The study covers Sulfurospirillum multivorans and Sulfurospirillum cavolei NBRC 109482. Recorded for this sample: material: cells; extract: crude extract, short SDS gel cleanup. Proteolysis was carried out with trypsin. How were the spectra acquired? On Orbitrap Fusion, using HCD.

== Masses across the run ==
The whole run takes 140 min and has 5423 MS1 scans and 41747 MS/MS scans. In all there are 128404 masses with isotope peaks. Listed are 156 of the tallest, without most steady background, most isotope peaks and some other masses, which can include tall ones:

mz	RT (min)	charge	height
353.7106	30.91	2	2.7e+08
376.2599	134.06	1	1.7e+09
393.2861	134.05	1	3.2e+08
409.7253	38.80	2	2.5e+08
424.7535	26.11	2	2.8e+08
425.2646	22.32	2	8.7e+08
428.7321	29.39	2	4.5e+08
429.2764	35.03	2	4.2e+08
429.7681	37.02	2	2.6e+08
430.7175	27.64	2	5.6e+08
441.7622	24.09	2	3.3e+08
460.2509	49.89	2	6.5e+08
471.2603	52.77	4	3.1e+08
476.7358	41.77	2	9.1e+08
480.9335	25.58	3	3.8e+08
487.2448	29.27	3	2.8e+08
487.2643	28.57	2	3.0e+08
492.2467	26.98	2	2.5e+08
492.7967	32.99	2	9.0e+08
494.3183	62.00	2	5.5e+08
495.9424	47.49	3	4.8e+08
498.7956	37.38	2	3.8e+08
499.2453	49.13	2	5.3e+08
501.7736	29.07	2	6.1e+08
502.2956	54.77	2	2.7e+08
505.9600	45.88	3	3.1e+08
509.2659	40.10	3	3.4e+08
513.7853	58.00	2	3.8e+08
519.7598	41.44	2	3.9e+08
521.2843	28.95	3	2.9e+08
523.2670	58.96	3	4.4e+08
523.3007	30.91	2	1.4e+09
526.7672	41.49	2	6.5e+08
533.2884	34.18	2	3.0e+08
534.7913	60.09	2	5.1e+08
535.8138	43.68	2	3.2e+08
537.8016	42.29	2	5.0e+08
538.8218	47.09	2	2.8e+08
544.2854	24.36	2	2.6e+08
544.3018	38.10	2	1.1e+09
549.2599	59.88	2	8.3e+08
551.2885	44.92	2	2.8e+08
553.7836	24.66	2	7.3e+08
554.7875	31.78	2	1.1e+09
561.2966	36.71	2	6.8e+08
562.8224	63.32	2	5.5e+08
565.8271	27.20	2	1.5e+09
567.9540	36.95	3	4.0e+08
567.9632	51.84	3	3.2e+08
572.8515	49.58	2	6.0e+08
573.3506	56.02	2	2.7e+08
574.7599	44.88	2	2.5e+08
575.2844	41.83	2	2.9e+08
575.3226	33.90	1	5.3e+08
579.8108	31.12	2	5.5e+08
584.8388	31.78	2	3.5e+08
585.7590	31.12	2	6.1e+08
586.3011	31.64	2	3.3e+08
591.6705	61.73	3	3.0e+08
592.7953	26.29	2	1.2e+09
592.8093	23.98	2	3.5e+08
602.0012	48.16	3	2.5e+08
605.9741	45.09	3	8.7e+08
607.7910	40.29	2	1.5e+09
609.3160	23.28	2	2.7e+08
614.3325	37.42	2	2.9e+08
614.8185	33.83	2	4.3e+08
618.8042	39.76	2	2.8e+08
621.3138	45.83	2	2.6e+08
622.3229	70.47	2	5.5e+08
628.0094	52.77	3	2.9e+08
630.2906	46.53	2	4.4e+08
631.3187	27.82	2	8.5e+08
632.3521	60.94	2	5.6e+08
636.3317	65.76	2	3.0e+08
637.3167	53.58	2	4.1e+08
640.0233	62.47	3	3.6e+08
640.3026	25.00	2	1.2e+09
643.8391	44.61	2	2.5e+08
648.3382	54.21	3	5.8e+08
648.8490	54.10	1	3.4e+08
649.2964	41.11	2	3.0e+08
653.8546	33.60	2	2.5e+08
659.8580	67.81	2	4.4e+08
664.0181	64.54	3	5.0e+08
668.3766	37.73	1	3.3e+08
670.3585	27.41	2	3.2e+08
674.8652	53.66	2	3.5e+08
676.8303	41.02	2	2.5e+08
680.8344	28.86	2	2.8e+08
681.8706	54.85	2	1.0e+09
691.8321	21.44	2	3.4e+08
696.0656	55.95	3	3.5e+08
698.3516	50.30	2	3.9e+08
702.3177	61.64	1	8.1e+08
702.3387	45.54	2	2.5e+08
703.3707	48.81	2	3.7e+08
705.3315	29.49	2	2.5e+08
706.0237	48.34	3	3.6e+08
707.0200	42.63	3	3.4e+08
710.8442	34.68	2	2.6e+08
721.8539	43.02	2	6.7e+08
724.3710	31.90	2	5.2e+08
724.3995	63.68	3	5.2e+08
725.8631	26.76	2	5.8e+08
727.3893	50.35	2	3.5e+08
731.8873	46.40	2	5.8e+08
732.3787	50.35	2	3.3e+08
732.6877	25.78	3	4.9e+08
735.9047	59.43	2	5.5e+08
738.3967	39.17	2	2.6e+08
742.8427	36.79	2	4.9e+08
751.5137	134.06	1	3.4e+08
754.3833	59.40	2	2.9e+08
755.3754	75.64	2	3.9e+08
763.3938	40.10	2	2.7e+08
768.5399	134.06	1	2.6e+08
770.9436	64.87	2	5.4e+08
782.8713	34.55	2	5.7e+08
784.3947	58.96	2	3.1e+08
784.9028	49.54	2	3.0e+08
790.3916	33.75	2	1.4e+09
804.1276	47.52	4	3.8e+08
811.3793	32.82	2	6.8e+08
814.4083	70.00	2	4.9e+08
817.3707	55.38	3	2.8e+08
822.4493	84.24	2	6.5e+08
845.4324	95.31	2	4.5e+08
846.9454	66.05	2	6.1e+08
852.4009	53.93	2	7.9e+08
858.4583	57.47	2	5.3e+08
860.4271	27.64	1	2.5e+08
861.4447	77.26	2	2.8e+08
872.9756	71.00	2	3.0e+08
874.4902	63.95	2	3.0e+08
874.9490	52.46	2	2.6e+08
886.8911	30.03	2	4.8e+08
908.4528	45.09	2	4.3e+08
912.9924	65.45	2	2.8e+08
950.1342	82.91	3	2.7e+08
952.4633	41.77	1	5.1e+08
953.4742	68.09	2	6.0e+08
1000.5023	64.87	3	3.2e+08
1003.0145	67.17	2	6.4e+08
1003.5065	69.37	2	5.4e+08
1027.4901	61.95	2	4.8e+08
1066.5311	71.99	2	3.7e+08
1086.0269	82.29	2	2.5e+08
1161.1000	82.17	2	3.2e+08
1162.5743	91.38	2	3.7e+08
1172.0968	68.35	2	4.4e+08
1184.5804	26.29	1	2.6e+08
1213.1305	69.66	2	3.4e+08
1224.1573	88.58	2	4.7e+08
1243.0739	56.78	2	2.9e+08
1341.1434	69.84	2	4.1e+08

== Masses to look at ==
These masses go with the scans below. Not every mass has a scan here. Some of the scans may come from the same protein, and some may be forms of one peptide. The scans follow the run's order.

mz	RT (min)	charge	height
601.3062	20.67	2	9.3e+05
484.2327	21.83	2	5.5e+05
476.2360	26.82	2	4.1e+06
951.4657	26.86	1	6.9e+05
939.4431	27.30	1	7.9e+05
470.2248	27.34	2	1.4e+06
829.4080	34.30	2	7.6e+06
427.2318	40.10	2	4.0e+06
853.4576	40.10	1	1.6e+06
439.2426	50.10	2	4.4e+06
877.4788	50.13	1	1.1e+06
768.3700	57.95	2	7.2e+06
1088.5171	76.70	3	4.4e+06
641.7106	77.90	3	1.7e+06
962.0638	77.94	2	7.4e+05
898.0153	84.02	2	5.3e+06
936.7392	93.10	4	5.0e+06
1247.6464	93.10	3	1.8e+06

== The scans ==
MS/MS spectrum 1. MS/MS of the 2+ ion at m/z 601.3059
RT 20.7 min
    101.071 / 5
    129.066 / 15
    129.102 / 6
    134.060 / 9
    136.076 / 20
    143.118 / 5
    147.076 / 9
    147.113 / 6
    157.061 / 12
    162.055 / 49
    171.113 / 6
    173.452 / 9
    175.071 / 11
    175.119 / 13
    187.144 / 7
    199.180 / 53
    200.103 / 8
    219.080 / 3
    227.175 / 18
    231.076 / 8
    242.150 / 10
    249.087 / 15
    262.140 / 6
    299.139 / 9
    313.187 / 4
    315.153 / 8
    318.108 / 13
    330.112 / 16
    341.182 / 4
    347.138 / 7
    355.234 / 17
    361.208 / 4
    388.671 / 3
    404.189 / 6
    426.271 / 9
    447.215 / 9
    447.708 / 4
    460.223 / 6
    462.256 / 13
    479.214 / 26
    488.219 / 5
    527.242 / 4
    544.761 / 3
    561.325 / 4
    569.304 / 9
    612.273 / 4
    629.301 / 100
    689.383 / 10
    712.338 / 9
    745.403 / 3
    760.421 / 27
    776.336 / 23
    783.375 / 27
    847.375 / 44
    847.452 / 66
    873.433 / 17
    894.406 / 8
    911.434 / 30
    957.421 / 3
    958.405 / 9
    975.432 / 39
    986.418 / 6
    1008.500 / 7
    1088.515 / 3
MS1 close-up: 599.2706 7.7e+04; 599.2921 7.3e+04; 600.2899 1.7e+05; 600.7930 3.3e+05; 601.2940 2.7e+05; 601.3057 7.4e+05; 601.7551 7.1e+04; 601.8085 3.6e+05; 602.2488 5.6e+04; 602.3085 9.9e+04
Peptide: IIQAM(ox)PQNDR, probability 99%
Protein: Ribosomal RNA small subunit methyltransferase A (rsmA, A0AA86AJ55)
Peak labels:
    101.071 / 5 Q immonium
    129.066 / 15 ?
    129.102 / 6 ?
    134.060 / 9 ?
    136.076 / 20 ?
    143.118 / 5 ?
    147.076 / 9 ?
    147.113 / 6 ?
    157.061 / 12 ?
    162.055 / 49 ?
    171.113 / 6 ?
    173.452 / 9 ?
    175.071 / 11 ?
    175.119 / 13 y1
    187.144 / 7 ?
    199.180 / 53 a2
    200.103 / 8 internal QA
    219.080 / 3 internal AM(ox)
    227.175 / 18 b2
    231.076 / 8 ?
    242.150 / 10 internal IQ
    249.087 / 15 ?
    262.140 / 6 ?
    299.139 / 9 ?
    313.187 / 4 internal IQA
    315.153 / 8 y5++
    318.108 / 13 ?
    330.112 / 16 ?
    341.182 / 4 ?
    347.138 / 7 internal QAM(ox)
    355.234 / 17 b3
    361.208 / 4 ?
    388.671 / 3 y6++
    404.189 / 6 y3
    426.271 / 9 b4
    447.215 / 9 ?
    447.708 / 4 ?
    460.223 / 6 internal IQAM(ox)
    462.256 / 13 ?
    479.214 / 26 y8-H2O++
    488.219 / 5 y8++
    527.242 / 4 ?
    544.761 / 3 y9++
    561.325 / 4 ?
    569.304 / 9 parent-CH4SO++
    612.273 / 4 y5-NH3
    629.301 / 100 y5
    689.383 / 10 ?
    712.338 / 9 y6-CH4SO
    745.403 / 3 ?
    760.421 / 27 ?
    776.336 / 23 y6
    783.375 / 27 y7-CH4SO
    847.375 / 44 y7
    847.452 / 66 ?
    873.433 / 17 ?
    894.406 / 8 ?
    911.434 / 30 y8-CH4SO
    957.421 / 3 y8-H2O
    958.405 / 9 y8-NH3
    975.432 / 39 y8
    986.418 / 6 ?
    1008.500 / 7 ?
    1088.515 / 3 y9

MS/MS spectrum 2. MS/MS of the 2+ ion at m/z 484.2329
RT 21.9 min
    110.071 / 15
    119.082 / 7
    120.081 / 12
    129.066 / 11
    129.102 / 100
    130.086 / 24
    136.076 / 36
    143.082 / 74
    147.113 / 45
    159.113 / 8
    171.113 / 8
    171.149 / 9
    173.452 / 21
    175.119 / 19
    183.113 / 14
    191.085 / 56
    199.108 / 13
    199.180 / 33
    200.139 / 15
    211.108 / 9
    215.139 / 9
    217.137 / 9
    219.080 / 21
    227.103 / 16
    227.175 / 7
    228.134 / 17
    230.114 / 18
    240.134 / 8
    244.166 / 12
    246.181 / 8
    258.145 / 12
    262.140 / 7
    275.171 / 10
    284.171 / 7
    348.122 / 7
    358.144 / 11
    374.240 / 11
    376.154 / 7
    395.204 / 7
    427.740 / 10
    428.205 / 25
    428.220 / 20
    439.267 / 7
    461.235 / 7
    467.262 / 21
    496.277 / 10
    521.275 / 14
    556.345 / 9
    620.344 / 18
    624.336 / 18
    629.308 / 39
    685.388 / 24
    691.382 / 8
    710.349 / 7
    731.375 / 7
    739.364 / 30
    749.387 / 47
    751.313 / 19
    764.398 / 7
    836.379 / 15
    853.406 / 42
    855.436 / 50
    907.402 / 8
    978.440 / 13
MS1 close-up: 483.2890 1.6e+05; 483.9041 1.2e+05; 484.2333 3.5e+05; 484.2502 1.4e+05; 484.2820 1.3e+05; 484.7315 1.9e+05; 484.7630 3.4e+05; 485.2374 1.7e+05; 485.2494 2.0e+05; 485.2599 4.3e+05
Peptide: SMEVM(ox)VQK, probability 99%
Protein: Ribosomal RNA small subunit methyltransferase A (rsmA, A0AA86AJ55)
Peak labels:
    110.071 / 15 ?
    119.082 / 7 ?
    120.081 / 12 ?
    129.066 / 11 ?
    129.102 / 100 y1-H2O
    130.086 / 24 y1-NH3
    136.076 / 36 ?
    143.082 / 74 ?
    147.113 / 45 y1
    159.113 / 8 ?
    171.113 / 8 ?
    171.149 / 9 ?
    173.452 / 21 ?
    175.119 / 19 ?
    183.113 / 14 ?
    191.085 / 56 a2
    199.108 / 13 ?
    199.180 / 33 ?
    200.139 / 15 ?
    211.108 / 9 ?
    215.139 / 9 ?
    217.137 / 9 ?
    219.080 / 21 b2
    227.103 / 16 ?
    227.175 / 7 ?
    228.134 / 17 ?
    230.114 / 18 ?
    240.134 / 8 ?
    244.166 / 12 ?
    246.181 / 8 ?
    258.145 / 12 y2-NH3
    262.140 / 7 ?
    275.171 / 10 y2
    284.171 / 7 ?
    348.122 / 7 b3
    358.144 / 11 internal EVM(ox)-H2O
    374.240 / 11 y3
    376.154 / 7 internal EVM(ox)
    395.204 / 7 ?
    427.740 / 10 ?
    428.205 / 25 ?
    428.220 / 20 ?
    439.267 / 7 ?
    461.235 / 7 ?
    467.262 / 21 ?
    496.277 / 10 ?
    521.275 / 14 y4
    556.345 / 9 y5-CH4SO
    620.344 / 18 y5
    624.336 / 18 ?
    629.308 / 39 ?
    685.388 / 24 y6-CH4SO
    691.382 / 8 ?
    710.349 / 7 ?
    731.375 / 7 y6-H2O
    739.364 / 30 ?
    749.387 / 47 y6
    751.313 / 19 ?
    764.398 / 7 ?
    836.379 / 15 ?
    853.406 / 42 ?
    855.436 / 50 ?
    907.402 / 8 ?
    978.440 / 13 ?

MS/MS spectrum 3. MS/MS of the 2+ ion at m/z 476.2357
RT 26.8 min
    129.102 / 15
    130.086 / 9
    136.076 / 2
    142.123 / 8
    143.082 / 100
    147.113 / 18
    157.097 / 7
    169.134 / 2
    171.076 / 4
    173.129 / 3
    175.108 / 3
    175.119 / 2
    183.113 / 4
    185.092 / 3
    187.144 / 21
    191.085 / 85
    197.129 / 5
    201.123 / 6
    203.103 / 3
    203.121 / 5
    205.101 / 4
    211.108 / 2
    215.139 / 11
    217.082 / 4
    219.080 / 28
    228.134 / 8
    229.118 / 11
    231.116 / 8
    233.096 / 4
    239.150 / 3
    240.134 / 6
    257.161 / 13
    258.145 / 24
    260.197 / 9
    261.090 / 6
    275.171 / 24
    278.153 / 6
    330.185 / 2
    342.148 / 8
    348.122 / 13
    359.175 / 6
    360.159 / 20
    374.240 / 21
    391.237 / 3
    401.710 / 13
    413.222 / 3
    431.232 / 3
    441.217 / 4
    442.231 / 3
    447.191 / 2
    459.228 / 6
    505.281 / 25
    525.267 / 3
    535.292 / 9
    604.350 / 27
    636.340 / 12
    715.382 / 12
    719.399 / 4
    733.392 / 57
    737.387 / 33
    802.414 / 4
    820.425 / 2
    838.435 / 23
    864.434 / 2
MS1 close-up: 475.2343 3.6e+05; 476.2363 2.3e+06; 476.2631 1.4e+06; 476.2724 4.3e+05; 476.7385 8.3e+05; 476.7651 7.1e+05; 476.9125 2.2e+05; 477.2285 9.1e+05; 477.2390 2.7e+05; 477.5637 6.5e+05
Compared with scan 2, the neutral mass is about 15.99 Da lighter. Recurring here: that scan's b2, b3, y1, y2 and y3. Moved by the same mass: that scan's y4 to 505.281, y5 to 604.350, y6 to 733.392.
Peptide: SMEVMVQK, probability 99%
Protein: Ribosomal RNA small subunit methyltransferase A (rsmA, A0AA86AJ55)
Peak labels:
    129.102 / 15 y1-H2O
    130.086 / 9 y1-NH3
    136.076 / 2 ?
    142.123 / 8 ?
    143.082 / 100 ?
    147.113 / 18 y1
    157.097 / 7 ?
    169.134 / 2 ?
    171.076 / 4 ?
    173.129 / 3 ?
    175.108 / 3 ?
    175.119 / 2 ?
    183.113 / 4 ?
    185.092 / 3 ?
    187.144 / 21 ?
    191.085 / 85 a2
    197.129 / 5 ?
    201.123 / 6 internal EV-CO
    203.103 / 3 ?
    203.121 / 5 internal VM-CO
    205.101 / 4 ?
    211.108 / 2 internal EV-H2O
    215.139 / 11 ?
    217.082 / 4 ?
    219.080 / 28 b2
    228.134 / 8 internal VQ
    229.118 / 11 internal EV
    231.116 / 8 internal VM
    233.096 / 4 internal ME-CO
    239.150 / 3 ?
    240.134 / 6 ?
    257.161 / 13 y2-H2O
    258.145 / 24 y2-NH3
    260.197 / 9 ?
    261.090 / 6 internal ME
    275.171 / 24 y2
    278.153 / 6 ?
    330.185 / 2 internal VMV
    342.148 / 8 internal MEV-H2O
    348.122 / 13 b3
    359.175 / 6 internal MVQ
    360.159 / 20 internal MEV
    374.240 / 21 y3
    391.237 / 3 ?
    401.710 / 13 ?
    413.222 / 3 ?
    431.232 / 3 ?
    441.217 / 4 ?
    442.231 / 3 ?
    447.191 / 2 b4
    459.228 / 6 internal EVMV
    505.281 / 25 y4
    525.267 / 3 ?
    535.292 / 9 ?
    604.350 / 27 y5
    636.340 / 12 ?
    715.382 / 12 y6-H2O
    719.399 / 4 ?
    733.392 / 57 y6
    737.387 / 33 ?
    802.414 / 4 ?
    820.425 / 2 ?
    838.435 / 23 ?
    864.434 / 2 y7

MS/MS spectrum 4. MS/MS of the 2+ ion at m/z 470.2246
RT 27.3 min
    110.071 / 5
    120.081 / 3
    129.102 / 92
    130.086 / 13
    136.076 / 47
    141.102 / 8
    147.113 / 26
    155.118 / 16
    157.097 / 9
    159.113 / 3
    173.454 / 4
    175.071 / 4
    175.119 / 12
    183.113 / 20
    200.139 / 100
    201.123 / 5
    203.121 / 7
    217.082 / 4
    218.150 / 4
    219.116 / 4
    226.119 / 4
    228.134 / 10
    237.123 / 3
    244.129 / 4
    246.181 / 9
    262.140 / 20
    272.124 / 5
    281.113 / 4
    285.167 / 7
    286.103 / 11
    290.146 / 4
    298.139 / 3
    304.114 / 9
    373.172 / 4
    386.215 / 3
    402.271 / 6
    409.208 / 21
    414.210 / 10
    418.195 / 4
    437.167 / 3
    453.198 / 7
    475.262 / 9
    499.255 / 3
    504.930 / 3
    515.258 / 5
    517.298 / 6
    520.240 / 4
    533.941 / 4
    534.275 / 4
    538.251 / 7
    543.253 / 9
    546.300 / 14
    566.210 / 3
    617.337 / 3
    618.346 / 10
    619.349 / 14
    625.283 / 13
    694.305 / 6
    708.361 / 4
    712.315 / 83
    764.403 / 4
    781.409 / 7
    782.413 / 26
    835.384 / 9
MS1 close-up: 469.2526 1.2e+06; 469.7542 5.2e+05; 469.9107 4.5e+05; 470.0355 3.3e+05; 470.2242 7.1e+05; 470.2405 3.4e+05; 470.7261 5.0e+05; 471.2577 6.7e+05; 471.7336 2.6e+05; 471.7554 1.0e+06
Peptide: NISSEFDK, probability 99%
Protein: Ribosomal RNA small subunit methyltransferase A (rsmA, A0AA86AJ55)
Peak labels:
    110.071 / 5 ?
    120.081 / 3 F immonium
    129.102 / 92 y1-H2O
    130.086 / 13 y1-NH3
    136.076 / 47 ?
    141.102 / 8 ?
    147.113 / 26 y1
    155.118 / 16 ?
    157.097 / 9 ?
    159.113 / 3 ?
    173.454 / 4 ?
    175.071 / 4 ?
    175.119 / 12 ?
    183.113 / 20 ?
    200.139 / 100 a2
    201.123 / 5 ?
    203.121 / 7 ?
    217.082 / 4 ?
    218.150 / 4 ?
    219.116 / 4 ?
    226.119 / 4 ?
    228.134 / 10 b2
    237.123 / 3 ?
    244.129 / 4 y2-H2O
    246.181 / 9 ?
    262.140 / 20 y2
    272.124 / 5 ?
    281.113 / 4 ?
    285.167 / 7 ?
    286.103 / 11 internal SSE-H2O
    290.146 / 4 ?
    298.139 / 3 b3-NH3
    304.114 / 9 internal SSE
    373.172 / 4 ?
    386.215 / 3 ?
    402.271 / 6 ?
    409.208 / 21 y3
    414.210 / 10 ?
    418.195 / 4 ?
    437.167 / 3 ?
    453.198 / 7 ?
    475.262 / 9 ?
    499.255 / 3 ?
    504.930 / 3 ?
    515.258 / 5 ?
    517.298 / 6 ?
    520.240 / 4 y4-H2O
    533.941 / 4 ?
    534.275 / 4 ?
    538.251 / 7 y4
    543.253 / 9 ?
    546.300 / 14 ?
    566.210 / 3 ?
    617.337 / 3 ?
    618.346 / 10 ?
    619.349 / 14 ?
    625.283 / 13 y5
    694.305 / 6 y6-H2O
    708.361 / 4 ?
    712.315 / 83 y6
    764.403 / 4 ?
    781.409 / 7 ?
    782.413 / 26 ?
    835.384 / 9 ?
Apparently also in the isolation window: GVYTDGVVK [z=2] - 157.097 [b2]; 246.181 [y2]; 402.271 [y4]; 517.298 [y5]; 618.346 [y6]; 781.409 [y7]

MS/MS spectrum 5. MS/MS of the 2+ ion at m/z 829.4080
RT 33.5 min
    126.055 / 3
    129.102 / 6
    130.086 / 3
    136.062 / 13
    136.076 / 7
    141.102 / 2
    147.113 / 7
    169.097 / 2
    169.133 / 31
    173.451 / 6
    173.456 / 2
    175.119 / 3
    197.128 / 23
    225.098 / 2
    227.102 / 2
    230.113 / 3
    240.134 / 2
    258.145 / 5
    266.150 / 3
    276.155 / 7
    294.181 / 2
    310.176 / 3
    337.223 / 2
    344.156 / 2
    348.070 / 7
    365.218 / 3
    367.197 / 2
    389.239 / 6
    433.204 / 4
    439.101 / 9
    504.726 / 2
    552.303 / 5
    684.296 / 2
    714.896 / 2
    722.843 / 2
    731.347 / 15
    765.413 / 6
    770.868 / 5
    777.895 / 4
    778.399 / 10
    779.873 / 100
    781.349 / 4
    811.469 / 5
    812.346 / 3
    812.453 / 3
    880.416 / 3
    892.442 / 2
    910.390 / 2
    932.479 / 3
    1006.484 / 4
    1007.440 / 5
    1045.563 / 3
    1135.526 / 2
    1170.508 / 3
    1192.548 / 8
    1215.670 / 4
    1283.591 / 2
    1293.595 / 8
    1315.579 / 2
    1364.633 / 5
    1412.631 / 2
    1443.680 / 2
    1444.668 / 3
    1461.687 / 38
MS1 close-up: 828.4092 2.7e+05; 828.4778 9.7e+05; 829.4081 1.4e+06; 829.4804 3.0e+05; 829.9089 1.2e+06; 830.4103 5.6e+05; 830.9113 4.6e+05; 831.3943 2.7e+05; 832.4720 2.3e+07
Peptide: VPPATGENNPEYLEK, probability 99%
Protein: Uncharacterized protein (SMUL_0451, A0AA86AKV5)
Peak labels:
    126.055 / 3 ?
    129.102 / 6 y1-H2O
    130.086 / 3 y1-NH3
    136.062 / 13 ?
    136.076 / 7 Y immonium
    141.102 / 2 internal PA-CO
    147.113 / 7 y1
    169.097 / 2 internal PA
    169.133 / 31 a2
    173.451 / 6 ?
    173.456 / 2 ?
    175.119 / 3 ?
    197.128 / 23 b2
    225.098 / 2 ?
    227.102 / 2 internal PE
    230.113 / 3 internal ATG
    240.134 / 2 ?
    258.145 / 5 y2-H2O
    266.150 / 3 internal PPA
    276.155 / 7 y2
    294.181 / 2 b3
    310.176 / 3 ?
    337.223 / 2 a4
    344.156 / 2 ?
    348.070 / 7 ?
    365.218 / 3 b4
    367.197 / 2 internal PPAT
    389.239 / 6 y3
    433.204 / 4 ?
    439.101 / 9 ?
    504.726 / 2 ?
    552.303 / 5 y4
    684.296 / 2 ?
    714.896 / 2 ?
    722.843 / 2 ?
    731.347 / 15 y13++
    765.413 / 6 ?
    770.868 / 5 y14-H2O++
    777.895 / 4 ?
    778.399 / 10 y6
    779.873 / 100 y14++
    781.349 / 4 ?
    811.469 / 5 ?
    812.346 / 3 ?
    812.453 / 3 ?
    880.416 / 3 b9
    892.442 / 2 y7
    910.390 / 2 ?
    932.479 / 3 ?
    1006.484 / 4 y8
    1007.440 / 5 ?
    1045.563 / 3 ?
    1135.526 / 2 y9
    1170.508 / 3 ?
    1192.548 / 8 y10
    1215.670 / 4 ?
    1283.591 / 2 ?
    1293.595 / 8 y11
    1315.579 / 2 ?
    1364.633 / 5 y12
    1412.631 / 2 ?
    1443.680 / 2 y13-H2O
    1444.668 / 3 y13-NH3
    1461.687 / 38 y13

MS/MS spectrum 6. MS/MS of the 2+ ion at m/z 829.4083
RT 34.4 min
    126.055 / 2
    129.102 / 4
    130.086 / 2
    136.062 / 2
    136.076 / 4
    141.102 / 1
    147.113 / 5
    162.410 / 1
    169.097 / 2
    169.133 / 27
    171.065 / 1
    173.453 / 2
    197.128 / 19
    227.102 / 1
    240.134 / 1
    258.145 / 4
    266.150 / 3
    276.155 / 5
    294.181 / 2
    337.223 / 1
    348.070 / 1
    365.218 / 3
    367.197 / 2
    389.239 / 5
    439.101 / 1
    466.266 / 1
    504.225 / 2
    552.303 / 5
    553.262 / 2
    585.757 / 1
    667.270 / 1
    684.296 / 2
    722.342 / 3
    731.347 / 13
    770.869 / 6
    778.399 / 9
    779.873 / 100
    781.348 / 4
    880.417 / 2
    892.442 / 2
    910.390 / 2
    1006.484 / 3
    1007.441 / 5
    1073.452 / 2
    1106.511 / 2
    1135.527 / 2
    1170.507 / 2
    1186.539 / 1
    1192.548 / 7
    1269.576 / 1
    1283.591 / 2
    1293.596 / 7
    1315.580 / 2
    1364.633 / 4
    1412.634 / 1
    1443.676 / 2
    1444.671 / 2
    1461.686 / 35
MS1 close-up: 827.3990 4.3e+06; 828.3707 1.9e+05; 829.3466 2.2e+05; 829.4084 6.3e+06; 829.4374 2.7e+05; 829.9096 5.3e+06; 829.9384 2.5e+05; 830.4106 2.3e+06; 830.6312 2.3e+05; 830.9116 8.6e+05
The same precursor as scan 5. Recurring here: scan 5's y8, y9, y10, y11, y12, y13, y13++ and y14++.
Peptide: VPPATGENNPEYLEK, probability 99%
Protein: Uncharacterized protein (SMUL_0451, A0AA86AKV5)
Peak labels:
    126.055 / 2 ?
    129.102 / 4 y1-H2O
    130.086 / 2 y1-NH3
    136.062 / 2 ?
    136.076 / 4 Y immonium
    141.102 / 1 internal PA-CO
    147.113 / 5 y1
    162.410 / 1 ?
    169.097 / 2 internal PA
    169.133 / 27 a2
    171.065 / 1 ?
    173.453 / 2 ?
    197.128 / 19 b2
    227.102 / 1 internal PE
    240.134 / 1 ?
    258.145 / 4 y2-H2O
    266.150 / 3 internal PPA
    276.155 / 5 y2
    294.181 / 2 b3
    337.223 / 1 a4
    348.070 / 1 ?
    365.218 / 3 b4
    367.197 / 2 internal PPAT
    389.239 / 5 y3
    439.101 / 1 ?
    466.266 / 1 b5
    504.225 / 2 ?
    552.303 / 5 y4
    553.262 / 2 internal PPATGE
    585.757 / 1 ?
    667.270 / 1 ?
    684.296 / 2 ?
    722.342 / 3 y13-H2O++
    731.347 / 13 y13++
    770.869 / 6 y14-H2O++
    778.399 / 9 y6
    779.873 / 100 y14++
    781.348 / 4 ?
    880.417 / 2 b9
    892.442 / 2 y7
    910.390 / 2 ?
    1006.484 / 3 y8
    1007.441 / 5 ?
    1073.452 / 2 ?
    1106.511 / 2 b11
    1135.527 / 2 y9
    1170.507 / 2 ?
    1186.539 / 1 ?
    1192.548 / 7 y10
    1269.576 / 1 b12
    1283.591 / 2 ?
    1293.596 / 7 y11
    1315.580 / 2 ?
    1364.633 / 4 y12
    1412.634 / 1 ?
    1443.676 / 2 y13-H2O
    1444.671 / 2 y13-NH3
    1461.686 / 35 y13

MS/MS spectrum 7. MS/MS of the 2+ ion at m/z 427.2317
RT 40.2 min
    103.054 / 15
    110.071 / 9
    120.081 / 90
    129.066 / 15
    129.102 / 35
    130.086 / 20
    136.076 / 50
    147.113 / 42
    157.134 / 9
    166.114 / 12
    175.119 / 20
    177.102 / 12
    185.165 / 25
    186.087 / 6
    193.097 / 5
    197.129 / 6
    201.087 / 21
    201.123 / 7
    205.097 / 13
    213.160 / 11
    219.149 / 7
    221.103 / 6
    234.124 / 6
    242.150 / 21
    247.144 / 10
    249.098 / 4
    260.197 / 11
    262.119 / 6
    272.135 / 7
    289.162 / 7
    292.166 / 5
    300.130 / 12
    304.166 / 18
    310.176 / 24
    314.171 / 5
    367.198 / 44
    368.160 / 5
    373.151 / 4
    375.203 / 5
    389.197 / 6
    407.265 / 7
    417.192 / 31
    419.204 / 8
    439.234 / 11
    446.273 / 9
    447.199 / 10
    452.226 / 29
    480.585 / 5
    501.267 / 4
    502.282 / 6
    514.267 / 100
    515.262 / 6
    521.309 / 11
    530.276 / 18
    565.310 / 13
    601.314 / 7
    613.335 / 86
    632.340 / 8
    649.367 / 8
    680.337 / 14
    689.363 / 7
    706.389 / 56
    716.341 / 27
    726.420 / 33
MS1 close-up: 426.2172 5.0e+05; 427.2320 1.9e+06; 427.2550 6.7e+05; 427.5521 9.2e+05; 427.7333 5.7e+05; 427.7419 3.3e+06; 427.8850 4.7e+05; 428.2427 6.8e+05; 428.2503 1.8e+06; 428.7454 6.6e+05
Peptide: FGQNFLK, probability 99%
Protein: Ribosomal RNA small subunit methyltransferase A (rsmA, A0AA86AJ55)
Peak labels:
    103.054 / 15 ?
    110.071 / 9 ?
    120.081 / 90 F immonium
    129.066 / 15 ?
    129.102 / 35 y1-H2O
    130.086 / 20 y1-NH3
    136.076 / 50 ?
    147.113 / 42 y1
    157.134 / 9 ?
    166.114 / 12 ?
    175.119 / 20 ?
    177.102 / 12 a2
    185.165 / 25 ?
    186.087 / 6 ?
    193.097 / 5 ?
    197.129 / 6 ?
    201.087 / 21 ?
    201.123 / 7 ?
    205.097 / 13 b2
    213.160 / 11 ?
    219.149 / 7 ?
    221.103 / 6 ?
    234.124 / 6 ?
    242.150 / 21 ?
    247.144 / 10 ?
    249.098 / 4 ?
    260.197 / 11 y2
    262.119 / 6 ?
    272.135 / 7 ?
    289.162 / 7 ?
    292.166 / 5 ?
    300.130 / 12 internal GQN
    304.166 / 18 ?
    310.176 / 24 ?
    314.171 / 5 ?
    367.198 / 44 ?
    368.160 / 5 ?
    373.151 / 4 ?
    375.203 / 5 internal NFL
    389.197 / 6 ?
    407.265 / 7 y3
    417.192 / 31 ?
    419.204 / 8 a4
    439.234 / 11 ?
    446.273 / 9 ?
    447.199 / 10 b4
    452.226 / 29 ?
    480.585 / 5 ?
    501.267 / 4 ?
    502.282 / 6 ?
    514.267 / 100 ?
    515.262 / 6 ?
    521.309 / 11 y4
    530.276 / 18 ?
    565.310 / 13 ?
    601.314 / 7 ?
    613.335 / 86 ?
    632.340 / 8 y5-NH3
    649.367 / 8 y5
    680.337 / 14 ?
    689.363 / 7 y6-NH3
    706.389 / 56 y6
    716.341 / 27 ?
    726.420 / 33 ?
Apparently also in the isolation window: RMEIADIYNR [z=3] - 175.119 [y1]; 289.162 [y2]; 417.192 [b3]; 452.226 [y3]; 530.276 [b4]; 565.310 [y4]; 601.314 [b5]; 680.337 [y5]; 716.341 [b6]

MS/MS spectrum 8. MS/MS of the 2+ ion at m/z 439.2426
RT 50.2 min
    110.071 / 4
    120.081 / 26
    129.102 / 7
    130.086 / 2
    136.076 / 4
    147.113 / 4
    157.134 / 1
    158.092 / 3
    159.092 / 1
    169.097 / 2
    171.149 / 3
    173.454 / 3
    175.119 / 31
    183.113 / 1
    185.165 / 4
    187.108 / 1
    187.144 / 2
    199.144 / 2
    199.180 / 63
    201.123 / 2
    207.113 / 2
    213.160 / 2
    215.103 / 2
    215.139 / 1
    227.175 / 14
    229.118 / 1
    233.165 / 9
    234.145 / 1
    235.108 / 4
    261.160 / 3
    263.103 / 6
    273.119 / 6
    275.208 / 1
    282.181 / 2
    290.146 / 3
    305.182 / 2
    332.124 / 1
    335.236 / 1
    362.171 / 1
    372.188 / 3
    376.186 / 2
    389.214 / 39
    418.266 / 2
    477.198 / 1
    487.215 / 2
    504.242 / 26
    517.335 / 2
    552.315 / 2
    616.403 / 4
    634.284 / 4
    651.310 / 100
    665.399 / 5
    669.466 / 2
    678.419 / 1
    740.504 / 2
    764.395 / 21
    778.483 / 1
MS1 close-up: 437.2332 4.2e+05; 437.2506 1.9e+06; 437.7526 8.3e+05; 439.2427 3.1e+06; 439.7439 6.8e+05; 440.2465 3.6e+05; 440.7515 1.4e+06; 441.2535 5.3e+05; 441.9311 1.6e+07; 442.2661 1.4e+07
Peptide: LLFDVDR, probability 99%
Protein: Ribosomal RNA small subunit methyltransferase A (rsmA, A0AA86AJ55)
Peak labels:
    110.071 / 4 ?
    120.081 / 26 F immonium
    129.102 / 7 ?
    130.086 / 2 ?
    136.076 / 4 ?
    147.113 / 4 ?
    157.134 / 1 ?
    158.092 / 3 y1-NH3
    159.092 / 1 ?
    169.097 / 2 ?
    171.149 / 3 ?
    173.454 / 3 ?
    175.119 / 31 y1
    183.113 / 1 ?
    185.165 / 4 ?
    187.108 / 1 internal DV-CO
    187.144 / 2 ?
    199.144 / 2 ?
    199.180 / 63 a2
    201.123 / 2 ?
    207.113 / 2 ?
    213.160 / 2 ?
    215.103 / 2 internal DV
    215.139 / 1 ?
    227.175 / 14 b2
    229.118 / 1 ?
    233.165 / 9 internal LF-CO
    234.145 / 1 ?
    235.108 / 4 internal FD-CO
    261.160 / 3 internal LF
    263.103 / 6 internal FD
    273.119 / 6 y2-NH3
    275.208 / 1 ?
    282.181 / 2 ?
    290.146 / 3 y2
    305.182 / 2 ?
    332.124 / 1 ?
    335.236 / 1 ?
    362.171 / 1 internal FDV
    372.188 / 3 y3-NH3
    376.186 / 2 internal LFD
    389.214 / 39 y3
    418.266 / 2 ?
    477.198 / 1 internal FDVD
    487.215 / 2 y4-NH3
    504.242 / 26 y4
    517.335 / 2 ?
    552.315 / 2 ?
    616.403 / 4 ?
    634.284 / 4 y5-NH3
    651.310 / 100 y5
    665.399 / 5 ?
    669.466 / 2 ?
    678.419 / 1 ?
    740.504 / 2 ?
    764.395 / 21 y6
    778.483 / 1 ?

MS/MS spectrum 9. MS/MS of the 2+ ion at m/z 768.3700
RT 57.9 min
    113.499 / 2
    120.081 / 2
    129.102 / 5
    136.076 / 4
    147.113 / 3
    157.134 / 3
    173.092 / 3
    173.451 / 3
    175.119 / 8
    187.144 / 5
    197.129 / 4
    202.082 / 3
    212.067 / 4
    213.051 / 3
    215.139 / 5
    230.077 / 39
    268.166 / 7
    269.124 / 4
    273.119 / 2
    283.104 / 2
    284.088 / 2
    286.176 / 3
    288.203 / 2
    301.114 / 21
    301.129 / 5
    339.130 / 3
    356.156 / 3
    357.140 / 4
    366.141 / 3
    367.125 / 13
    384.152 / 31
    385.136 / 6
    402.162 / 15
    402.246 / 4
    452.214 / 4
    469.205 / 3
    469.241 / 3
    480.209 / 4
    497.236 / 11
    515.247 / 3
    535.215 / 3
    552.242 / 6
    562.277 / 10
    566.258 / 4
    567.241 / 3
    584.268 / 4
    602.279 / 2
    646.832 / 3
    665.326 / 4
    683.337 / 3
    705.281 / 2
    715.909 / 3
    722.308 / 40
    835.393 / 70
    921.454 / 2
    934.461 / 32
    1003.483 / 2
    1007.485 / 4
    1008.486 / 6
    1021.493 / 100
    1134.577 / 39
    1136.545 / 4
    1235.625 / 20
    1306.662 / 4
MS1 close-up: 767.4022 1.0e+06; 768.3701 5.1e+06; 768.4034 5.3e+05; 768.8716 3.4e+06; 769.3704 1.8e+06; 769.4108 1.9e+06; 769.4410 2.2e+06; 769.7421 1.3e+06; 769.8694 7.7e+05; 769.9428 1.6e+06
Peptide: DNATLSVLC(cam)C(cam)NLR, probability 99%
Protein: Uncharacterized protein (SMUL_0451, A0AA86AKV5)
Peak labels:
    113.499 / 2 ?
    120.081 / 2 ?
    129.102 / 5 ?
    136.076 / 4 ?
    147.113 / 3 ?
    157.134 / 3 ?
    173.092 / 3 internal AT
    173.451 / 3 ?
    175.119 / 8 y1
    187.144 / 5 internal TL-CO
    197.129 / 4 internal TL-H2O
    202.082 / 3 a2
    212.067 / 4 b2-H2O
    213.051 / 3 b2-NH3
    215.139 / 5 internal TL
    230.077 / 39 b2
    268.166 / 7 internal ATL-H2O
    269.124 / 4 ?
    273.119 / 2 a3
    283.104 / 2 b3-H2O
    284.088 / 2 b3-NH3
    286.176 / 3 internal ATL
    288.203 / 2 y2
    301.114 / 21 b3
    301.129 / 5 ?
    339.130 / 3 ?
    356.156 / 3 ?
    357.140 / 4 ?
    366.141 / 3 ?
    367.125 / 13 ?
    384.152 / 31 b4-H2O
    385.136 / 6 b4-NH3
    402.162 / 15 b4
    402.246 / 4 y3
    452.214 / 4 ?
    469.205 / 3 ?
    469.241 / 3 ?
    480.209 / 4 ?
    497.236 / 11 b5-H2O
    515.247 / 3 b5
    535.215 / 3 ?
    552.242 / 6 ?
    562.277 / 10 y4
    566.258 / 4 ?
    567.241 / 3 ?
    584.268 / 4 b6-H2O
    602.279 / 2 b6
    646.832 / 3 ?
    665.326 / 4 ?
    683.337 / 3 b7-H2O
    705.281 / 2 y5-NH3
    715.909 / 3 ?
    722.308 / 40 y5
    835.393 / 70 y6
    921.454 / 2 ?
    934.461 / 32 y7
    1003.483 / 2 y8-H2O
    1007.485 / 4 ?
    1008.486 / 6 ?
    1021.493 / 100 y8
    1134.577 / 39 y9
    1136.545 / 4 ?
    1235.625 / 20 y10
    1306.662 / 4 y11

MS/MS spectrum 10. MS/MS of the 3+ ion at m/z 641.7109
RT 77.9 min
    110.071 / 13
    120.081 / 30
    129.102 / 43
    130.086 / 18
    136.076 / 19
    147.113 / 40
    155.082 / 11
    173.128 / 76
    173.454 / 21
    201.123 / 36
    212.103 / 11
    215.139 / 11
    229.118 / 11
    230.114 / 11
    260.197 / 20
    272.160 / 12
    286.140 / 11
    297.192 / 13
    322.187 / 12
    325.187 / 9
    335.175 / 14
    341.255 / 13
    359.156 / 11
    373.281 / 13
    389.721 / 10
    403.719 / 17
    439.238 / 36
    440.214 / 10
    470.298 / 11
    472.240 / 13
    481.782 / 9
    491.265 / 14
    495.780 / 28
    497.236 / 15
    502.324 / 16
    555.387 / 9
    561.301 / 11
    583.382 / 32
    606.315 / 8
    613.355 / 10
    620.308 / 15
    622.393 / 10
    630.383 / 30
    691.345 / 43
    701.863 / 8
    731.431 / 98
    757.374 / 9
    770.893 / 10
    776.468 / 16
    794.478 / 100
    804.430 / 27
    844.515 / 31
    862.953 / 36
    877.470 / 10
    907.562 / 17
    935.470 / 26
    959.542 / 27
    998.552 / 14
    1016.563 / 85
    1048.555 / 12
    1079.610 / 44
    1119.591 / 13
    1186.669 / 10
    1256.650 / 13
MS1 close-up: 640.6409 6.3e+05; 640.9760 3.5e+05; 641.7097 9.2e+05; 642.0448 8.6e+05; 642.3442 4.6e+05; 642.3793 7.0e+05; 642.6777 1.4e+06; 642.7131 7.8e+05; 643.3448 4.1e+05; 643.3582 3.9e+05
Peptide: KLVEIGPGLGDLTQELLK, probability 99%
Protein: Ribosomal RNA small subunit methyltransferase A (rsmA, A0AA86AJ55)
Peak labels:
    110.071 / 13 ?
    120.081 / 30 ?
    129.102 / 43 y1-H2O
    130.086 / 18 y1-NH3
    136.076 / 19 ?
    147.113 / 40 y1
    155.082 / 11 internal GP
    173.128 / 76 ?
    173.454 / 21 ?
    201.123 / 36 internal VE-CO
    212.103 / 11 internal GPG
    215.139 / 11 internal LT
    229.118 / 11 internal VE
    230.114 / 11 internal TQ
    260.197 / 20 y2
    272.160 / 12 ?
    286.140 / 11 internal LGD
    297.192 / 13 ?
    322.187 / 12 ?
    325.187 / 9 internal IGPG
    335.175 / 14 ?
    341.255 / 13 b3
    359.156 / 11 internal TQE
    373.281 / 13 y3
    389.721 / 10 ?
    403.719 / 17 ?
    439.238 / 36 ?
    440.214 / 10 internal PGLGD
    470.298 / 11 b4
    472.240 / 13 internal LTQE
    481.782 / 9 ?
    491.265 / 14 ?
    495.780 / 28 ?
    497.236 / 15 ?
    502.324 / 16 y4
    555.387 / 9 a5
    561.301 / 11 ?
    583.382 / 32 b5
    606.315 / 8 ?
    613.355 / 10 y5-NH3
    620.308 / 15 ?
    622.393 / 10 b6-H2O
    630.383 / 30 y5
    691.345 / 43 ?
    701.863 / 8 ?
    731.431 / 98 y6
    757.374 / 9 ?
    770.893 / 10 ?
    776.468 / 16 b8-H2O
    794.478 / 100 b8
    804.430 / 27 ?
    844.515 / 31 y7
    862.953 / 36 ?
    877.470 / 10 ?
    907.562 / 17 b9
    935.470 / 26 ?
    959.542 / 27 y8
    998.552 / 14 y9-H2O
    1016.563 / 85 y9
    1048.555 / 12 ?
    1079.610 / 44 b11
    1119.591 / 13 ?
    1186.669 / 10 y11
    1256.650 / 13 ?

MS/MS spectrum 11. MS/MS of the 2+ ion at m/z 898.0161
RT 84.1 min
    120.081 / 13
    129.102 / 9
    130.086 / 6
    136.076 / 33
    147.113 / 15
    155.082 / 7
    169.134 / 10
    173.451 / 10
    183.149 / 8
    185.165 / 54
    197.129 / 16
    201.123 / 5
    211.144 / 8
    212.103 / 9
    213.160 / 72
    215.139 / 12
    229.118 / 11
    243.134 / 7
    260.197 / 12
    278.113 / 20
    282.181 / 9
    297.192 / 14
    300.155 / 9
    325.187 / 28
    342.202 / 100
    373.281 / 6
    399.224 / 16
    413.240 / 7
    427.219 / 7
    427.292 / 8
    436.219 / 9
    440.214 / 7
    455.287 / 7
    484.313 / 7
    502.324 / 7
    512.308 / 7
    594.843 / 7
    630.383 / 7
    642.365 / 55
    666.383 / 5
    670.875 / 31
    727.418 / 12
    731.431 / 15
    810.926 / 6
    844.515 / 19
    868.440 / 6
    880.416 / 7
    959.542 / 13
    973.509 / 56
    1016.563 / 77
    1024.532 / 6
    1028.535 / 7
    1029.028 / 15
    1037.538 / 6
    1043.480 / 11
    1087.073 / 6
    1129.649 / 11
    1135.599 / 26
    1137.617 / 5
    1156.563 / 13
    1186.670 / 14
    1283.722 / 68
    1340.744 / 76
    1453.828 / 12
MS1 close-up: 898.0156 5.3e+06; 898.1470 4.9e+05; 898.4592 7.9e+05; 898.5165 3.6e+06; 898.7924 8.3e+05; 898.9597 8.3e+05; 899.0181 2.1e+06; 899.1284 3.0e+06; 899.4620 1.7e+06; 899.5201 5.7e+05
Against scan 10, this peptide measures about 128.09 Da lighter. Shared peaks include scan 10's y3, y4, y5, y6, y7, y8, y9 and y11. Shifted by that mass: that scan's b3 to 213.160 (b2 here), b4 to 342.202 (b3 here), b5 to 455.287 (b4 here), b8 to 666.383 (b7 here).
Peptide: LVEIGPGLGDLTQELLK, probability 99%
Protein: Ribosomal RNA small subunit methyltransferase A (rsmA, A0AA86AJ55)
Peak labels:
    120.081 / 13 ?
    129.102 / 9 y1-H2O
    130.086 / 6 y1-NH3
    136.076 / 33 ?
    147.113 / 15 y1
    155.082 / 7 internal GP
    169.134 / 10 ?
    173.451 / 10 ?
    183.149 / 8 ?
    185.165 / 54 a2
    197.129 / 16 internal LT-H2O
    201.123 / 5 internal VE-CO
    211.144 / 8 ?
    212.103 / 9 internal GPG
    213.160 / 72 b2
    215.139 / 12 internal LT
    229.118 / 11 internal VE
    243.134 / 7 internal EI
    260.197 / 12 y2
    278.113 / 20 ?
    282.181 / 9 ?
    297.192 / 14 ?
    300.155 / 9 internal EIG
    325.187 / 28 internal IGPG
    342.202 / 100 b3
    373.281 / 6 y3
    399.224 / 16 internal VEIG
    413.240 / 7 ?
    427.219 / 7 ?
    427.292 / 8 a4
    436.219 / 9 ?
    440.214 / 7 internal PGLGD
    455.287 / 7 b4
    484.313 / 7 y4-H2O
    502.324 / 7 y4
    512.308 / 7 b5
    594.843 / 7 ?
    630.383 / 7 y5
    642.365 / 55 y12++
    666.383 / 5 b7
    670.875 / 31 y13++
    727.418 / 12 y14++
    731.431 / 15 y6
    810.926 / 6 ?
    844.515 / 19 y7
    868.440 / 6 ?
    880.416 / 7 ?
    959.542 / 13 y8
    973.509 / 56 ?
    1016.563 / 77 y9
    1024.532 / 6 ?
    1028.535 / 7 ?
    1029.028 / 15 ?
    1037.538 / 6 ?
    1043.480 / 11 ?
    1087.073 / 6 ?
    1129.649 / 11 y10
    1135.599 / 26 ?
    1137.617 / 5 ?
    1156.563 / 13 ?
    1186.670 / 14 y11
    1283.722 / 68 y12
    1340.744 / 76 y13
    1453.828 / 12 y14

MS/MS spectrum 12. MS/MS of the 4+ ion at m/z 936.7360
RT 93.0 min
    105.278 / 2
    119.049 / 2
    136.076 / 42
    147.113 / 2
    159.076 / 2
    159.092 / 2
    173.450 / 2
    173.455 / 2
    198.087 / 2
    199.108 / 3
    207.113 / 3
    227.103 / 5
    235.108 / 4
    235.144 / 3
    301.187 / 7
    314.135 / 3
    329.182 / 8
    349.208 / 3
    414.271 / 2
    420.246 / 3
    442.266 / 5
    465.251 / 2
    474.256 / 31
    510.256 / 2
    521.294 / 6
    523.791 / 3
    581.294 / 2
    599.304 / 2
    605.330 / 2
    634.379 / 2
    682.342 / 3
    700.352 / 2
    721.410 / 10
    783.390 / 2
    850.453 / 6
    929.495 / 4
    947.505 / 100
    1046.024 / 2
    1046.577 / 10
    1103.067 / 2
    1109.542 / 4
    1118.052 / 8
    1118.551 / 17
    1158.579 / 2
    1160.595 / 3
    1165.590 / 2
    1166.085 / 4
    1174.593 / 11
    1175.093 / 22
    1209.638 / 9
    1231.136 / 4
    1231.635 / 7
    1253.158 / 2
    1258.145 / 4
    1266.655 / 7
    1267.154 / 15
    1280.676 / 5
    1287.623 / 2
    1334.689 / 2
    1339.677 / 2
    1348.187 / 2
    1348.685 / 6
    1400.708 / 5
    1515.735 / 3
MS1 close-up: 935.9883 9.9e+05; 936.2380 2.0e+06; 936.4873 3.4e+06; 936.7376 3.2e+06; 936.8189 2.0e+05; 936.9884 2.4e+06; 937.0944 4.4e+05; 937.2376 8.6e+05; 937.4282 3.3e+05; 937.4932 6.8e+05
Peptide: ASGIIYSLTHDEIDKLYN(deam)GSGLLAYVPESLTATTK with an M+2 precursor, probability 55%; else ASGIIYSLTHDEIDKLYNGSGLLAYVPESLTATTK with an M+3 precursor, probability 35%
Protein: Uncharacterized protein (SMUL_0451, A0AA86AKV5)
Peak labels (first sequence):
    105.278 / 2 ?
    119.049 / 2 ?
    136.076 / 42 Y immonium
    147.113 / 2 y1
    159.076 / 2 b2
    159.092 / 2 ?
    173.450 / 2 ?
    173.455 / 2 ?
    198.087 / 2 b3-H2O
    199.108 / 3 internal PE-CO
    207.113 / 3 internal AY-CO
    227.103 / 5 internal PE
    235.108 / 4 internal AY
    235.144 / 3 ?
    301.187 / 7 a4
    314.135 / 3 internal PES
    329.182 / 8 b4
    349.208 / 3 y3
    414.271 / 2 a5
    420.246 / 3 y4
    442.266 / 5 b5
    465.251 / 2 y9-H2O++
    474.256 / 31 y9++
    510.256 / 2 ?
    521.294 / 6 y5
    523.791 / 3 y10++
    581.294 / 2 ?
    599.304 / 2 internal PESLTA
    605.330 / 2 b6
    634.379 / 2 y6
    682.342 / 3 ?
    700.352 / 2 ?
    721.410 / 10 y7
    783.390 / 2 ?
    850.453 / 6 y8
    929.495 / 4 y9-H2O
    947.505 / 100 y9
    1046.024 / 2 ?
    1046.577 / 10 y10
    1103.067 / 2 ?
    1109.542 / 4 b21-H2O++
    1118.052 / 8 ?
    1118.551 / 17 b21++
    1158.579 / 2 b11
    1160.595 / 3 ?
    1165.590 / 2 b33+++
    1166.085 / 4 b22-H2O++
    1174.593 / 11 ?
    1175.093 / 22 b22++
    1209.638 / 9 y11
    1231.136 / 4 ?
    1231.635 / 7 b23++
    1253.158 / 2 ?
    1258.145 / 4 b24-H2O++
    1266.655 / 7 ?
    1267.154 / 15 b24++
    1280.676 / 5 y12
    1287.623 / 2 b12
    1334.689 / 2 ?
    1339.677 / 2 b25-H2O++
    1348.187 / 2 ?
    1348.685 / 6 b25++
    1400.708 / 5 b13
    1515.735 / 3 b14

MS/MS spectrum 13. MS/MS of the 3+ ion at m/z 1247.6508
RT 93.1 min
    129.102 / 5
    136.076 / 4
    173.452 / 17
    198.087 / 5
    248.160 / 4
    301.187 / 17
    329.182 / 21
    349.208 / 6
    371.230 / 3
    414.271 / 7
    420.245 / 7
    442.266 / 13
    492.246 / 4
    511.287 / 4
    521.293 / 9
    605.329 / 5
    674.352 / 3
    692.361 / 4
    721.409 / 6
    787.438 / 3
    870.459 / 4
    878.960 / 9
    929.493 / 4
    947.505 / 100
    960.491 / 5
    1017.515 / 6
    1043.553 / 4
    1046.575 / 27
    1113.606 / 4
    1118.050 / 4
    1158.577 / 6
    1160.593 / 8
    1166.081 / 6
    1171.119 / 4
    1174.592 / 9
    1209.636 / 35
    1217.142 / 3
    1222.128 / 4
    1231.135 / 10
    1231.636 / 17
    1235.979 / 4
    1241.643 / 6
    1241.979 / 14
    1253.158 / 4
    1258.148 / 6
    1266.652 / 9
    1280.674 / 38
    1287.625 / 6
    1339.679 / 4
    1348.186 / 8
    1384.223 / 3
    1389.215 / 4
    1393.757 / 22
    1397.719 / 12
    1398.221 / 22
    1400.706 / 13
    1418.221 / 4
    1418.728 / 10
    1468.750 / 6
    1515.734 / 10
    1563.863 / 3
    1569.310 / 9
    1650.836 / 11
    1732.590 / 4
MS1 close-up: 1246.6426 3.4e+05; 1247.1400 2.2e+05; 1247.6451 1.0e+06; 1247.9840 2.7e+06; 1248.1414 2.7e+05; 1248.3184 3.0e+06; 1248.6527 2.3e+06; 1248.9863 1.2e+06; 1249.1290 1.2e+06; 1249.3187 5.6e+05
Peptide: ASGIIYSLTHDEIDKLYNGSGLLAYVPESLTATTK, probability 99%
Protein: Uncharacterized protein (SMUL_0451, A0AA86AKV5)
Peak labels:
    129.102 / 5 y1-H2O
    136.076 / 4 Y immonium
    173.452 / 17 ?
    198.087 / 5 b3-H2O
    248.160 / 4 y2
    301.187 / 17 a4
    329.182 / 21 b4
    349.208 / 6 y3
    371.230 / 3 internal SGII
    414.271 / 7 a5
    420.245 / 7 y4
    442.266 / 13 b5
    492.246 / 4 ?
    511.287 / 4 ?
    521.293 / 9 y5
    605.329 / 5 b6
    674.352 / 3 b7-H2O
    692.361 / 4 b7
    721.409 / 6 y7
    787.438 / 3 b8-H2O
    870.459 / 4 ?
    878.960 / 9 b16++
    929.493 / 4 y9-H2O
    947.505 / 100 y9
    960.491 / 5 b17++
    1017.515 / 6 b18++
    1043.553 / 4 b10
    1046.575 / 27 y10
    1113.606 / 4 y21++
    1118.050 / 4 b21++
    1158.577 / 6 b11
    1160.593 / 8 ?
    1166.081 / 6 b22-NH3++
    1171.119 / 4 y22++
    1174.592 / 9 b22++
    1209.636 / 35 y11
    1217.142 / 3 ?
    1222.128 / 4 b23-H2O++
    1231.135 / 10 b23++
    1231.636 / 17 b23++ 13C
    1235.979 / 4 ?
    1241.643 / 6 parent-H2O+++
    1241.979 / 14 parent-NH3+++
    1253.158 / 4 ?
    1258.148 / 6 b24-NH3++
    1266.652 / 9 b24++
    1280.674 / 38 y12
    1287.625 / 6 b12
    1339.679 / 4 b25-NH3++
    1348.186 / 8 b25++
    1384.223 / 3 ?
    1389.215 / 4 b26-NH3++
    1393.757 / 22 y13
    1397.719 / 12 b26++
    1398.221 / 22 b26++ 13C
    1400.706 / 13 b13
    1418.221 / 4 y26++
    1418.728 / 10 y26++ 13C
    1468.750 / 6 y27++
    1515.734 / 10 b14
    1563.863 / 3 y15
    1569.310 / 9 ?
    1650.836 / 11 ?
    1732.590 / 4 ?

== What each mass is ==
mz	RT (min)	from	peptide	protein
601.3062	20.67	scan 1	IIQAM(ox)PQNDR	rsmA
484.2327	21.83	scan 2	SMEVM(ox)VQK	rsmA
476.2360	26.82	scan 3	SMEVMVQK	rsmA
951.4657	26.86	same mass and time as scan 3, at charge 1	SMEVMVQK	rsmA
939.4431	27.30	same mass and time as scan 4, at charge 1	NISSEFDK	rsmA
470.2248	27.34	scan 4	NISSEFDK	rsmA
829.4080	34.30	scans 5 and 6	VPPATGENNPEYLEK	Uncharacterized protein (A0AA86AKV5)
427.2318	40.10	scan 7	FGQNFLK	rsmA
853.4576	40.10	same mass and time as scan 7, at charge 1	FGQNFLK	rsmA
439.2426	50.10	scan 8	LLFDVDR	rsmA
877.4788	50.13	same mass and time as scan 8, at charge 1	LLFDVDR	rsmA
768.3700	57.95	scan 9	DNATLSVLC(cam)C(cam)NLR	Uncharacterized protein (A0AA86AKV5)
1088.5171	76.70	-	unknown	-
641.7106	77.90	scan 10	KLVEIGPGLGDLTQELLK	rsmA
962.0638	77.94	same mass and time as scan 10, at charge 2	KLVEIGPGLGDLTQELLK	rsmA
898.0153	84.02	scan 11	LVEIGPGLGDLTQELLK	rsmA
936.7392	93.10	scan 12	ASGIIYSLTHDEIDKLYN(deam)GSGLLAYVPESLTATTK with an M+2 precursor (uncertain)	Uncharacterized protein (A0AA86AKV5)
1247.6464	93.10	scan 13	ASGIIYSLTHDEIDKLYNGSGLLAYVPESLTATTK	Uncharacterized protein (A0AA86AKV5)

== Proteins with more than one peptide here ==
- Scans 1, 2, 3, 4, 7, 8, 10 and 11: 7 peptides of Ribosomal RNA small subunit methyltransferase A (rsmA, A0AA86AJ55). These scans cover residues 8-14, 22-49, 126-133, 163-169 and 227-234 of its 281 residues.
- Scans 5, 6, 9, 12 and 13: 3 peptides of Uncharacterized protein (SMUL_0451, A0AA86AKV5). These scans cover residues 9-71 of its 84 residues.